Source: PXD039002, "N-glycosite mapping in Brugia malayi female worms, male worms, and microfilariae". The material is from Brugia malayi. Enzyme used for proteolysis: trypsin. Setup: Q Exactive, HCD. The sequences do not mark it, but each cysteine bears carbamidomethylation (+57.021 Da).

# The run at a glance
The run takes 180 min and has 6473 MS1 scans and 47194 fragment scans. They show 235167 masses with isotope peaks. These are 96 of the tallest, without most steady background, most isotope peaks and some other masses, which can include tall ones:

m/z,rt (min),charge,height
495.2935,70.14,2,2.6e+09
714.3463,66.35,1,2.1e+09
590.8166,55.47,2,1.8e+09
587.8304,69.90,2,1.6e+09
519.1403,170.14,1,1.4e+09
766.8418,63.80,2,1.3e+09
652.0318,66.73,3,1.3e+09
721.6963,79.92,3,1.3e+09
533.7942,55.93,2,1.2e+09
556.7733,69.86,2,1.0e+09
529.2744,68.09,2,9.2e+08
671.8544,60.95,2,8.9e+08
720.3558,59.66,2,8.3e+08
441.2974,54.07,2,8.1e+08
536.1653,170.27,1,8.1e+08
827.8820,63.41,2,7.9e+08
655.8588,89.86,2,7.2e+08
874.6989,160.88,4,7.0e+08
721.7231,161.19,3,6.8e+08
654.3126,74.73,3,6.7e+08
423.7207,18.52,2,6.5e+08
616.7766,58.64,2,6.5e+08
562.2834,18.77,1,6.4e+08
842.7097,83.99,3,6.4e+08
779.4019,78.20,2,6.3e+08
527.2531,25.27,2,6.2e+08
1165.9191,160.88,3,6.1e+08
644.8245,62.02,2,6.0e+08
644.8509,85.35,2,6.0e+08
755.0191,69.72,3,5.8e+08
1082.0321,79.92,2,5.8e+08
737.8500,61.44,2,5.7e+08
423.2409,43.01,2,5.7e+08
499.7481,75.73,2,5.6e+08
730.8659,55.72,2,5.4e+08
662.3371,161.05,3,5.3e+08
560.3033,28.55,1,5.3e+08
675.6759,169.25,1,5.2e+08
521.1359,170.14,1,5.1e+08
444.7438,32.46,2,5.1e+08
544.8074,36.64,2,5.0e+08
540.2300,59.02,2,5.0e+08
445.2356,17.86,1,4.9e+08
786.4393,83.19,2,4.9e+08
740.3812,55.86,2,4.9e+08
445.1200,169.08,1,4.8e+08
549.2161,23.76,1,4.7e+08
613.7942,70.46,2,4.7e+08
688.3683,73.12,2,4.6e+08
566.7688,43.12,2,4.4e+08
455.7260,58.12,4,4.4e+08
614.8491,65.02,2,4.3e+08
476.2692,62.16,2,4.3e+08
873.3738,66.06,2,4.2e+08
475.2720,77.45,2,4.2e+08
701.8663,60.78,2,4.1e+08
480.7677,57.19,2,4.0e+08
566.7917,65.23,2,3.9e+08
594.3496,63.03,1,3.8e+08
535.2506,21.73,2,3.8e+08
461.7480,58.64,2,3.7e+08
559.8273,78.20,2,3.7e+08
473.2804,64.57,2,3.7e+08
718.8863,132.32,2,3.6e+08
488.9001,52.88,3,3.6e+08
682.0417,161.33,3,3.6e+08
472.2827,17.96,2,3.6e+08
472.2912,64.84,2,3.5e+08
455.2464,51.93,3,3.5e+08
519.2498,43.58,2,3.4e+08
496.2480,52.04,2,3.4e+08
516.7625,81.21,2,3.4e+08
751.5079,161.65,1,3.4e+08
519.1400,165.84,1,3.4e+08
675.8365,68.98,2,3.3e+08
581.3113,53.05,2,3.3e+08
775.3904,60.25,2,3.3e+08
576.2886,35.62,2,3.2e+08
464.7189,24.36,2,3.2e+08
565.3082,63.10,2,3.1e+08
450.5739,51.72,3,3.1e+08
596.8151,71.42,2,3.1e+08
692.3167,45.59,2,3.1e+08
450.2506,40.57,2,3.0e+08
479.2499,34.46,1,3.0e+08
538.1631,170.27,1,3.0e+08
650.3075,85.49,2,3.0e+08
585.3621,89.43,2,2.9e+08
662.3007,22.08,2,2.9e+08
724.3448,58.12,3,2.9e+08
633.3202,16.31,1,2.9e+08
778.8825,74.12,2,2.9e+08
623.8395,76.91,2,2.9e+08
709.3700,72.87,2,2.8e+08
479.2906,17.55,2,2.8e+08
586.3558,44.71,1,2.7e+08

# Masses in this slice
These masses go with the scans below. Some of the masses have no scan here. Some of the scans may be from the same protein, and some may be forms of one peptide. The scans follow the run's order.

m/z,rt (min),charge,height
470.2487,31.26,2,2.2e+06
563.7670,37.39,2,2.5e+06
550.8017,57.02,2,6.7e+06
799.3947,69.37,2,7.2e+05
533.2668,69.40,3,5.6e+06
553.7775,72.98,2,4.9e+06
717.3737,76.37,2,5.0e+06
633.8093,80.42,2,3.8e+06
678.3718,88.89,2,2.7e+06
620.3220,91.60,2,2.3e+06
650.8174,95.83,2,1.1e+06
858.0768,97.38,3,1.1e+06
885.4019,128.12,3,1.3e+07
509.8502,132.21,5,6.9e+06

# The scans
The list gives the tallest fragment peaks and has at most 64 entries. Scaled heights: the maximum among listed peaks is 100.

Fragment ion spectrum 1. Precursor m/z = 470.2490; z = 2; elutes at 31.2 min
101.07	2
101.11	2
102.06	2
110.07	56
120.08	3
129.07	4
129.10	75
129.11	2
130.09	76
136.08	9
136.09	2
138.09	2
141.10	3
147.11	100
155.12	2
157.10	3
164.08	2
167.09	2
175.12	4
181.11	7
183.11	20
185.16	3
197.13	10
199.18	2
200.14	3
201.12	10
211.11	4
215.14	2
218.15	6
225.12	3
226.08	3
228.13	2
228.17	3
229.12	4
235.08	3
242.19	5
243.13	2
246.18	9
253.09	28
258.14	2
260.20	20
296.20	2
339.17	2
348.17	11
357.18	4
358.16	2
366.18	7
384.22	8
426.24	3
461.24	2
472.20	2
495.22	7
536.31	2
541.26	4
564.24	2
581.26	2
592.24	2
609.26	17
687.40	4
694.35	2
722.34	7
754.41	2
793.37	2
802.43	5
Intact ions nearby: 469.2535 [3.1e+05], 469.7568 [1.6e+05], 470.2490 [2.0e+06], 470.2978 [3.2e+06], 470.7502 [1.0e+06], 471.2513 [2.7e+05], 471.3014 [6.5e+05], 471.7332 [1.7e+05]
Suggested sequence: HDLENIAK, probability 0.99
Labelled peaks: y1 +K at 147.11 | y2 +A at 218.15 | y6 at 687.40 | y7 +D at 802.43 | b2 +HD at 253.09 | b3 +L at 366.18 | b4 +E at 495.22 | b5 +N at 609.26 | b6 +I at 722.34 | b7 +A at 793.37 | y1-H2O at 129.10 | y1-NH3 at 130.09 | y2-H2O at 200.14 | y2-NH3 at 201.12 | b2-H2O at 235.08 | b3-H2O at 348.17 | b5-NH3 at 592.24 | a5 at 581.26 | a6 at 694.35 | parent-H2O++ at 461.24 | LE-CO internal at 215.14 | LE-H2O internal at 225.12 | NI internal at 228.13 | DL internal at 229.12 | LE internal at 243.13 | LEN-H2O internal at 339.17 | LEN internal at 357.18 | DLE internal at 358.16 | DLEN internal at 472.20 | immonium K at 101.11 | immonium E at 102.06 | immonium H at 110.07

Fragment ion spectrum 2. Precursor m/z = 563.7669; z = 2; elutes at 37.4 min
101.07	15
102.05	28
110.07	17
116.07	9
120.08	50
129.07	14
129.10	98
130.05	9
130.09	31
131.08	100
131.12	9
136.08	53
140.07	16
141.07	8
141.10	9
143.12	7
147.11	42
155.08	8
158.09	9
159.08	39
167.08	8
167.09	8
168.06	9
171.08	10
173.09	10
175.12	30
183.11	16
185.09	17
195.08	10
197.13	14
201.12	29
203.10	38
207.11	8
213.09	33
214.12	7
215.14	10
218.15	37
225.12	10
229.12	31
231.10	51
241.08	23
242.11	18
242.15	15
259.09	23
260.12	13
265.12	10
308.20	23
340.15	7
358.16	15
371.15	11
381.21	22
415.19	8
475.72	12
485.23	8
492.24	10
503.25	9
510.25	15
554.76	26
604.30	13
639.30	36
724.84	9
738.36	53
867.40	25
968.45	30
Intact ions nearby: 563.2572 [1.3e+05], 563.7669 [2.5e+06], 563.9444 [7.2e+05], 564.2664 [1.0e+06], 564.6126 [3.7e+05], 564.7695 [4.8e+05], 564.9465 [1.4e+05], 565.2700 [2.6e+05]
Suggested sequence: SATEVEEYAK, probability 0.99
Labelled peaks: y1 +K at 147.11 | y2 +A at 218.15 | y3 +Y at 381.21 | y4 +E at 510.25 | y5 +E at 639.30 | y6 +V at 738.36 | y7 +E at 867.40 | y8 +T at 968.45 | b2 +SA at 159.08 | b3 +T at 260.12 | y1-H2O at 129.10 | y1-NH3 at 130.09 | y2-NH3 at 201.12 | y4-H2O at 492.24 | y8-H2O++ at 475.72 | b2-H2O at 141.07 | b3-H2O at 242.11 | b4-H2O at 371.15 | a2 at 131.08 | parent-H2O++ at 554.76 | AT-H2O internal at 155.08 | AT internal at 173.09 | TE-CO internal at 203.10 | TE-H2O internal at 213.09 | EV internal at 229.12 | TE internal at 231.10 | EE-H2O internal at 241.08 | EE internal at 259.09 | EVE-H2O internal at 340.15 | EVE internal at 358.16 | immonium E at 102.05 | immonium Y at 136.08

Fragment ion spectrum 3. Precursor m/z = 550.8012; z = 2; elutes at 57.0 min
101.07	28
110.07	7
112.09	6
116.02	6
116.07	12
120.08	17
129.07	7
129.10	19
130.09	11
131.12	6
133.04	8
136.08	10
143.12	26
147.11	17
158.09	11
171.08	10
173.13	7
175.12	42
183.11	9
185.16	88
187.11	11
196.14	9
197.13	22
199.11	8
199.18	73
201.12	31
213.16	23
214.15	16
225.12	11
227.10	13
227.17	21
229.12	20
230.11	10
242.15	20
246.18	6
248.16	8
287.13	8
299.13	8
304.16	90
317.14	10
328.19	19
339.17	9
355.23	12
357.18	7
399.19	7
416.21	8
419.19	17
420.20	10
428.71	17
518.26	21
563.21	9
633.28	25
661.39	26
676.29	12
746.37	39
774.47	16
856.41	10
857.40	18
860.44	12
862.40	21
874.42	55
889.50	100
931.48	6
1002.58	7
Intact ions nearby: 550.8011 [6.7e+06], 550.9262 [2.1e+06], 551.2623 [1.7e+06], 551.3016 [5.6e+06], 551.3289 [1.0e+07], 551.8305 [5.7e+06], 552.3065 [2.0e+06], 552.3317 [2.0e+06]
Suggested sequence: IIQLDVDER, probability 0.99
Labelled peaks: y1 +R at 175.12 | y2 +E at 304.16 | y3 +D at 419.19 | y4 +V at 518.26 | y5 +D at 633.28 | y5++ at 317.14 | y6 +L at 746.37 | y7 +Q at 874.42 | b2 +II at 227.17 | b3 +Q at 355.23 | y1-NH3 at 158.09 | y2-NH3 at 287.13 | y7-H2O at 856.41 | y7-NH3 at 857.40 | y7-H2O++ at 428.71 | a2 at 199.18 | QLD internal at 357.18 | immonium Q at 101.07 | immonium R-NH3 at 112.09
Looks chimeric with: VIDISTQVVK, 2+, precursor 551.33. Ions: y1 at 147.11 | b2 at 213.16 | y2 at 246.18 | b3 at 328.19 | y6 at 661.39 | y7 at 774.47 | y8 at 889.50 | y9 at 1002.58

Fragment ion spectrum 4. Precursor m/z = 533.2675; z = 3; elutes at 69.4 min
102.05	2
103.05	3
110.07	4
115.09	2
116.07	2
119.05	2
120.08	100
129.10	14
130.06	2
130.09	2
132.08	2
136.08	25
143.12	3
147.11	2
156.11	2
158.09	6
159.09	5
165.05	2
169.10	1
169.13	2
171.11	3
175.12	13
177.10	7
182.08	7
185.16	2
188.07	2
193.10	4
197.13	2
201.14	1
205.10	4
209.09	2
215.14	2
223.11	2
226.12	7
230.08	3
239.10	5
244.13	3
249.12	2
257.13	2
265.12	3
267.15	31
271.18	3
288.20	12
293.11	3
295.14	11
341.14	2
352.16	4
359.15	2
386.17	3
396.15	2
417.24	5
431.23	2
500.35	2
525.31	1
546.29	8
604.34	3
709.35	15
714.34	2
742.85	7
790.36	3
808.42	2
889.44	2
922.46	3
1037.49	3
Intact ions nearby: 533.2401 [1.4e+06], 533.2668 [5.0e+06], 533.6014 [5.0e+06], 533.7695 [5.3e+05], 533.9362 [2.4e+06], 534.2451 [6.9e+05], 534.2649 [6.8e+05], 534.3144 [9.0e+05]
Suggested sequence: LGFDKDNVYEELR, probability 0.99
Labelled peaks: y1 +R at 175.12 | y2 +L at 288.20 | y3 +E at 417.24 | y4 +E at 546.29 | y5 +Y at 709.35 | y6 +V at 808.42 | y7 +N at 922.46 | y8 +D at 1037.49 | y11++ +FDK at 714.34 | y12++ +G at 742.85 | b2 +LG at 171.11 | b7 at 790.36 | b8 +V at 889.44 | y1-NH3 at 158.09 | y2-NH3 at 271.18 | a2 at 143.12 | GF-CO internal at 177.10 | GF internal at 205.10 | DN internal at 230.08 | DK internal at 244.13 | YE-CO internal at 265.12 | YE internal at 293.11 | DKD internal at 359.15 | immonium E at 102.05 | immonium F at 120.08 | immonium Y at 136.08

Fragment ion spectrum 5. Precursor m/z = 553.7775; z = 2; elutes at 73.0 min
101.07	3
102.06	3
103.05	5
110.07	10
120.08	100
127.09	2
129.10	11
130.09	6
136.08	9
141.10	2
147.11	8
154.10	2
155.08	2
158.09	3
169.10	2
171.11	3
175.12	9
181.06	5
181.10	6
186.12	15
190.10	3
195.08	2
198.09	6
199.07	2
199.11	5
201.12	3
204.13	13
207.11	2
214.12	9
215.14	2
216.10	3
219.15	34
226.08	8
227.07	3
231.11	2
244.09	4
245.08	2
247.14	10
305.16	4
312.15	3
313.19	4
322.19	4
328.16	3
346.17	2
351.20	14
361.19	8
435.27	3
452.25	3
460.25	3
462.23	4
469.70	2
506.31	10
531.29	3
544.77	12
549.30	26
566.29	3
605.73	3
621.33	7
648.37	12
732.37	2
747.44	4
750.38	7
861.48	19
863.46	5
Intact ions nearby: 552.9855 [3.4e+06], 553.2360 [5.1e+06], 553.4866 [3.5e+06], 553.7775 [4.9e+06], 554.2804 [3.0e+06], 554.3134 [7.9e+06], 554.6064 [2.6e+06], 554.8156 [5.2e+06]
Suggested sequence: QDIEDAIFR, probability 0.99
Labelled peaks: y1 +R at 175.12 | y2 +F at 322.19 | y3 +I at 435.27 | y4 +A at 506.31 | y5 +D at 621.33 | y6 +E at 750.38 | y7 +I at 863.46 | b2 +QD at 244.09 | y1-NH3 at 158.09 | y2-NH3 at 305.16 | y6-H2O at 732.37 | b2-H2O at 226.08 | b2-NH3 at 227.07 | a1 at 101.07 | a2 at 216.10 | parent-H2O++ at 544.77 | immonium E at 102.06 | immonium F at 120.08
Looks chimeric with: FVNVVPTFGK, 2+, precursor 554.31. Ions: y1 at 147.11 | y2 at 204.13 | b2 at 247.14 | y3 at 351.20 | b3 at 361.19 | y4 at 452.25 | b4 at 460.25 | y5 at 549.30 | y6 at 648.37 | y7 at 747.44 | y8 at 861.48

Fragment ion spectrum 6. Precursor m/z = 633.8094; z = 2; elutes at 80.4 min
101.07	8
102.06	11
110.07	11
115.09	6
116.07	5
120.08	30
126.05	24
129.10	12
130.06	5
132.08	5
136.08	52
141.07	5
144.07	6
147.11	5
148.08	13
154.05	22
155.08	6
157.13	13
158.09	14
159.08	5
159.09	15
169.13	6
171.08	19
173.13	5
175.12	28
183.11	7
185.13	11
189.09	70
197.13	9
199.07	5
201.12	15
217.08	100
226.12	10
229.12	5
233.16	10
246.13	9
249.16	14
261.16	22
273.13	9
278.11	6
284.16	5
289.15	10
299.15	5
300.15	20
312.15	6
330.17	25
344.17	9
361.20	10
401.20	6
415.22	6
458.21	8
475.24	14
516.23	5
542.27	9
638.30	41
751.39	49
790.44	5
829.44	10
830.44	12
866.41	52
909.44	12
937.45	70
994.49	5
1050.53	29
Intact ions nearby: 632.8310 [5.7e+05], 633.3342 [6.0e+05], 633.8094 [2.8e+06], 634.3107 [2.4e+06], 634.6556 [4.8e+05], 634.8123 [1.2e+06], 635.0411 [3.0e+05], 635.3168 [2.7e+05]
Suggested sequence: SEIADLYNWR, probability 0.99
Labelled peaks: y1 +R at 175.12 | y2 +W at 361.20 | y3 +N at 475.24 | y4 +Y at 638.30 | y5 +L at 751.39 | y6 +D at 866.41 | y7 +A at 937.45 | y8 +I at 1050.53 | b2 +SE at 217.08 | b3 +I at 330.17 | b4 +A at 401.20 | b5 +D at 516.23 | y1-NH3 at 158.09 | y2-NH3 at 344.17 | y3-NH3 at 458.21 | b2-H2O at 199.07 | b3-H2O at 312.15 | a2 at 189.09 | IA-CO internal at 157.13 | IA internal at 185.13 | DL-CO internal at 201.12 | DL internal at 229.12 | YN internal at 278.11 | IAD internal at 300.15 | immonium E at 102.06 | immonium Y at 136.08 | immonium W at 159.09

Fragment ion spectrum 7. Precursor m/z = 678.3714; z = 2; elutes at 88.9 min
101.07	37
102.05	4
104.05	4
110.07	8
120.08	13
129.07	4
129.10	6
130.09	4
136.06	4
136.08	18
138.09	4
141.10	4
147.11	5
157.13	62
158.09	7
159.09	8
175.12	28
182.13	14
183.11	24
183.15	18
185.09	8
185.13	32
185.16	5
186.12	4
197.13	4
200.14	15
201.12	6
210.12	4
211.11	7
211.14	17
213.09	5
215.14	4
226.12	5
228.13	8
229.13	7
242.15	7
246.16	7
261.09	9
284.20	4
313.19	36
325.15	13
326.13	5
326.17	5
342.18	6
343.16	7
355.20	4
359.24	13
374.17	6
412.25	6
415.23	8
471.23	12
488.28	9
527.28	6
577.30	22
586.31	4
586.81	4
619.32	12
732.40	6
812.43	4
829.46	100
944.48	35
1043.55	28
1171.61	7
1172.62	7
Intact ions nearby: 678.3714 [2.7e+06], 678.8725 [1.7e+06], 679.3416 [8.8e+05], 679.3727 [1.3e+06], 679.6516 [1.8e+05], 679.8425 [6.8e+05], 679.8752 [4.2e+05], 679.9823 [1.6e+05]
Suggested sequence: AIQVDPLMEIAR, probability 0.99
Labelled peaks: y1 +R at 175.12 | y2 +A at 246.16 | y3 +I at 359.24 | y4 +E at 488.28 | y5 +M at 619.32 | y6 +L at 732.40 | y7 +P at 829.46 | y7++ at 415.23 | y8 +D at 944.48 | y9 +V at 1043.55 | y10 +Q at 1171.61 | y10++ at 586.31 | b2 +AI at 185.13 | b3 +Q at 313.19 | b4 +V at 412.25 | b5 +D at 527.28 | y1-NH3 at 158.09 | y2-NH3 at 229.13 | y7-NH3 at 812.43 | y10-H2O++ at 577.30 | a2 at 157.13 | PL-CO internal at 183.15 | DP-CO internal at 185.09 | QV-CO internal at 200.14 | PL internal at 211.14 | DP internal at 213.09 | QV internal at 228.13 | IQ internal at 242.15 | ME internal at 261.09 | DPL internal at 326.17 | PLM internal at 342.18 | QVD internal at 343.16 | LME internal at 374.17 | PLME internal at 471.23 | immonium Q at 101.07 | immonium E at 102.05 | immonium M at 104.05 | y10++ M+1 at 586.81 | y10 M+1 at 1172.62

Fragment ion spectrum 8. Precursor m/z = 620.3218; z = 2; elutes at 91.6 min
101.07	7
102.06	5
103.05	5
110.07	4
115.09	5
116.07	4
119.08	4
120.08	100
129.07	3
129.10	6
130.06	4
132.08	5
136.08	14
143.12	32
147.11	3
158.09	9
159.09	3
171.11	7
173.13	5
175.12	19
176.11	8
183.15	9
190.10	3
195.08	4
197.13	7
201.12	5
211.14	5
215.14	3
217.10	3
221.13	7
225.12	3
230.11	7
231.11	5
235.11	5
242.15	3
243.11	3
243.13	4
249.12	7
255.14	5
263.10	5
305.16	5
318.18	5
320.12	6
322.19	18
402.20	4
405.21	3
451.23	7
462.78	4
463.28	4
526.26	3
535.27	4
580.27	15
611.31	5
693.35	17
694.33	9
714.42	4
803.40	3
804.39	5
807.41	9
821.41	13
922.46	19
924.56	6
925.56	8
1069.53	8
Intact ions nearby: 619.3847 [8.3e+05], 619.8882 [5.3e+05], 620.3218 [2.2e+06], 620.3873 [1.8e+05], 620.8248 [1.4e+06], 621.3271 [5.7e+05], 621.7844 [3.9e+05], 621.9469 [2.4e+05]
Suggested sequence: GIFTQLEEFR, probability 0.99
Labelled peaks: y1 +R at 175.12 | y2 +F at 322.19 | y3 +E at 451.23 | y4 +E at 580.27 | y5 +L at 693.35 | y6 +Q at 821.41 | y7 +T at 922.46 | y8 +F at 1069.53 | y8++ at 535.27 | b2 +GI at 171.11 | b3 +F at 318.18 | y1-NH3 at 158.09 | y2-NH3 at 305.16 | y6-H2O at 803.40 | y6-NH3 at 804.39 | y6-H2O++ at 402.20 | y8-H2O++ at 526.26 | a2 at 143.12 | parent-H2O++ at 611.31 | LE-CO internal at 215.14 | FT-CO internal at 221.13 | LE-H2O internal at 225.12 | TQ internal at 230.11 | FT-H2O internal at 231.11 | QL internal at 242.15 | LE internal at 243.13 | FT internal at 249.12 | immonium Q at 101.07 | immonium E at 102.06 | immonium F at 120.08

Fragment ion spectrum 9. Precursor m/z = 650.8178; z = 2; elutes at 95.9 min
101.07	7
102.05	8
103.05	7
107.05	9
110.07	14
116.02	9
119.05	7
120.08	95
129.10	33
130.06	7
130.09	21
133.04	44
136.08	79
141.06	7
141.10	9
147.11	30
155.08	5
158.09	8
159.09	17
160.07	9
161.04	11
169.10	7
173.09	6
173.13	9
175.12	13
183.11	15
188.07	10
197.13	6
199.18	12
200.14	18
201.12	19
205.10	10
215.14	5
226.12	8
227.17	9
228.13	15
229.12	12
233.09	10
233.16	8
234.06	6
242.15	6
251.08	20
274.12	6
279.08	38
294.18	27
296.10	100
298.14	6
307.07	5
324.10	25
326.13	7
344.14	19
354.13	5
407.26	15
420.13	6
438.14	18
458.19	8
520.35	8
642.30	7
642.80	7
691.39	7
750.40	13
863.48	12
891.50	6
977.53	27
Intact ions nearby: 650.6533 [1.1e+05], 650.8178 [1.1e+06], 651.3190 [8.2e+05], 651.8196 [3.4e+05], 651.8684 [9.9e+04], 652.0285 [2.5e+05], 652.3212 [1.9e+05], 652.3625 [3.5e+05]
Suggested sequence: CYNLDDILFK, probability 0.99
Labelled peaks: y1 +K at 147.11 | y2 +F at 294.18 | y3 +L at 407.26 | y4 +I at 520.35 | y6 +DD at 750.40 | y7 +L at 863.48 | y8 +N at 977.53 | b2 +CY at 324.10 | b3 +N at 438.14 | y1-H2O at 129.10 | y1-NH3 at 130.09 | b3-H2O at 420.13 | a1 at 133.04 | a2 at 296.10 | parent-NH3++ at 642.30 | IL-CO internal at 199.18 | NL-CO internal at 200.14 | LD-CO internal at 201.12 | IL internal at 227.17 | NL internal at 228.13 | LD internal at 229.12 | LDD internal at 344.14 | NLDD internal at 458.19 | immonium F at 120.08 | immonium Y at 136.08 | parent-NH3++ M+1 at 642.80

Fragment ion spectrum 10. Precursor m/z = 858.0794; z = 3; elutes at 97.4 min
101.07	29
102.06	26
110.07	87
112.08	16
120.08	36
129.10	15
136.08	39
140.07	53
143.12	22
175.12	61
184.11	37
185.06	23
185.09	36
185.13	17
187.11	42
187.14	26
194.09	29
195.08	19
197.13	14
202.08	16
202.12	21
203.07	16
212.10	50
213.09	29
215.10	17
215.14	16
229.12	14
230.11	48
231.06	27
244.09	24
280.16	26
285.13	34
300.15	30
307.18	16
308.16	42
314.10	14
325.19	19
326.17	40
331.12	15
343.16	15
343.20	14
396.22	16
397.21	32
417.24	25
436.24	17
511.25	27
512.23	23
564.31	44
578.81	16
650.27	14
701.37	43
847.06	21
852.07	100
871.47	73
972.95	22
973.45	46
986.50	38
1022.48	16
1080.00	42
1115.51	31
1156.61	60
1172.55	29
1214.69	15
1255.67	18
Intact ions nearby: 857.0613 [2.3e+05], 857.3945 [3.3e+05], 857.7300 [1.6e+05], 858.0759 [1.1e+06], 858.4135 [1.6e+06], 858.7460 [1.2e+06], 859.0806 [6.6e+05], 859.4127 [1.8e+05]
Suggested sequence: QTLADVDDESNEVGIDGIHFLER, probability 0.99
Labelled peaks: y1 +R at 175.12 | y3 +LE at 417.24 | y4 +F at 564.31 | y5 +H at 701.37 | y7 +GI at 871.47 | y7++ at 436.24 | y8 +D at 986.50 | y10 +GI at 1156.61 | y10++ at 578.81 | y11 +V at 1255.67 | y17++ at 972.95 | y18++ +V at 1022.48 | y19++ +D at 1080.00 | y20++ +A at 1115.51 | b2 +QT at 230.11 | b3 +L at 343.20 | b2-H2O at 212.10 | b2-NH3 at 213.09 | b3-H2O at 325.19 | b3-NH3 at 326.17 | b4-H2O at 396.22 | b4-NH3 at 397.21 | b5-H2O at 511.25 | b5-NH3 at 512.23 | a1 at 101.07 | a2 at 202.12 | parent-H2O+++ at 852.07 | LA internal at 185.13 | DV-CO internal at 187.11 | TL-CO internal at 187.14 | TL-H2O internal at 197.13 | SN internal at 202.08 | DD-CO internal at 203.07 | DV internal at 215.10 | TL internal at 215.14 | EV internal at 229.12 | DD internal at 231.06 | NE internal at 244.09 | HF internal at 285.13 | LAD internal at 300.15 | ESN internal at 331.12 | NEV internal at 343.16 | immonium E at 102.06 | immonium H at 110.07 | immonium F at 120.08 | y17++ M+1 at 973.45

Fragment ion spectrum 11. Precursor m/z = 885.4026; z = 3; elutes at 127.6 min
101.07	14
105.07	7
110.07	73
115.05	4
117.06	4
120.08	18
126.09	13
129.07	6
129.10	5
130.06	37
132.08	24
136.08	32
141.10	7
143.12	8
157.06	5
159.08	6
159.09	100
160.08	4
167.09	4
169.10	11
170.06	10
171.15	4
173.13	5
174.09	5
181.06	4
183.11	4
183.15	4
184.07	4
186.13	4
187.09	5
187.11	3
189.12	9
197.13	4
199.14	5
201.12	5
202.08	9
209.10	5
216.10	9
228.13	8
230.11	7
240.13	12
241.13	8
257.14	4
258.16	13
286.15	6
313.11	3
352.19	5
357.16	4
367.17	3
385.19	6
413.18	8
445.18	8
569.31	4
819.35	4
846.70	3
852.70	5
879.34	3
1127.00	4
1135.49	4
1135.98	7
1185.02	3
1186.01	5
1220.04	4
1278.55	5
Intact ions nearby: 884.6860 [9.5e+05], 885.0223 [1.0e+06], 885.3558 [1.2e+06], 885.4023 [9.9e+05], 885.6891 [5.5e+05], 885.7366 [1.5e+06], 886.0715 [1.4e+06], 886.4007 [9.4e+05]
Suggested sequence: unassigned

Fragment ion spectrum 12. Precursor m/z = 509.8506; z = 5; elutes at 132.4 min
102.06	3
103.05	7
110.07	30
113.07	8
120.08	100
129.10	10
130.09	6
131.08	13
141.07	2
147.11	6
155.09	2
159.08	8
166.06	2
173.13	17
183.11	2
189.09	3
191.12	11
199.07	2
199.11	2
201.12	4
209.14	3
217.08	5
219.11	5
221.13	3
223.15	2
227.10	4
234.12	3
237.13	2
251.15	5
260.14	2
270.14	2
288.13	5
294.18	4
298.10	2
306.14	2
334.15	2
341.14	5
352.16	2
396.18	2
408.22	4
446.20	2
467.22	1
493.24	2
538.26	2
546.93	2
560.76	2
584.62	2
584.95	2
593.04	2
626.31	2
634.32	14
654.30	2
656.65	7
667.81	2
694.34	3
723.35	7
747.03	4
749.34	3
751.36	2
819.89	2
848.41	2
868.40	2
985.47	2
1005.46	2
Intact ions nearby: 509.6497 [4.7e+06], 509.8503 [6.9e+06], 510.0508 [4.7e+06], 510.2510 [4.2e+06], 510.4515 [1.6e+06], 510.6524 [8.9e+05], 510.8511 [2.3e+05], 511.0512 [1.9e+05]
Suggested sequence: no reliable match

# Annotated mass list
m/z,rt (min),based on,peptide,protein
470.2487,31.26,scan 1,HDLENIAK,Bma-isw-1
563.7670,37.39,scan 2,SATEVEEYAK,Bma-isw-1
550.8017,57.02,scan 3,IIQLDVDER,bma-emb-4
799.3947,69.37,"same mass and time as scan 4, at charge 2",LGFDKDNVYEELR,Bma-isw-1
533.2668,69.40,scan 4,LGFDKDNVYEELR,Bma-isw-1
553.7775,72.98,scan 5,QDIEDAIFR,bma-emb-4
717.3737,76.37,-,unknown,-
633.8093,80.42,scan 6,SEIADLYNWR,bma-emb-4
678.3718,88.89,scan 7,AIQVDPLMEIAR,bma-emb-4
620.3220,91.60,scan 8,GIFTQLEEFR,bma-emb-4
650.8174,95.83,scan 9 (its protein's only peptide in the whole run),CYNLDDILFK,bma-ctbp-1 (rests on one peptide)
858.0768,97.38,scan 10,QTLADVDDESNEVGIDGIHFLER,bma-emb-4
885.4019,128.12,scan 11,unknown,-
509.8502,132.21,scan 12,unknown,-

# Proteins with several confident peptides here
- Scans 1, 2 and 4: 3 peptides of BMA-ISW-1 (Bma-isw-1, A0A1P6BZC0). These scans cover residues 861-868, 874-883 and 960-972 of its 1063 residues.
- Scans 3, 5, 6, 7, 8 and 10: 6 peptides of BMA-EMB-4 (bma-emb-4, A0A0K0JR58). These scans cover residues 11-22, 223-245, 478-486, 857-865, 995-1004 and 1133-1142 of its 1440 residues.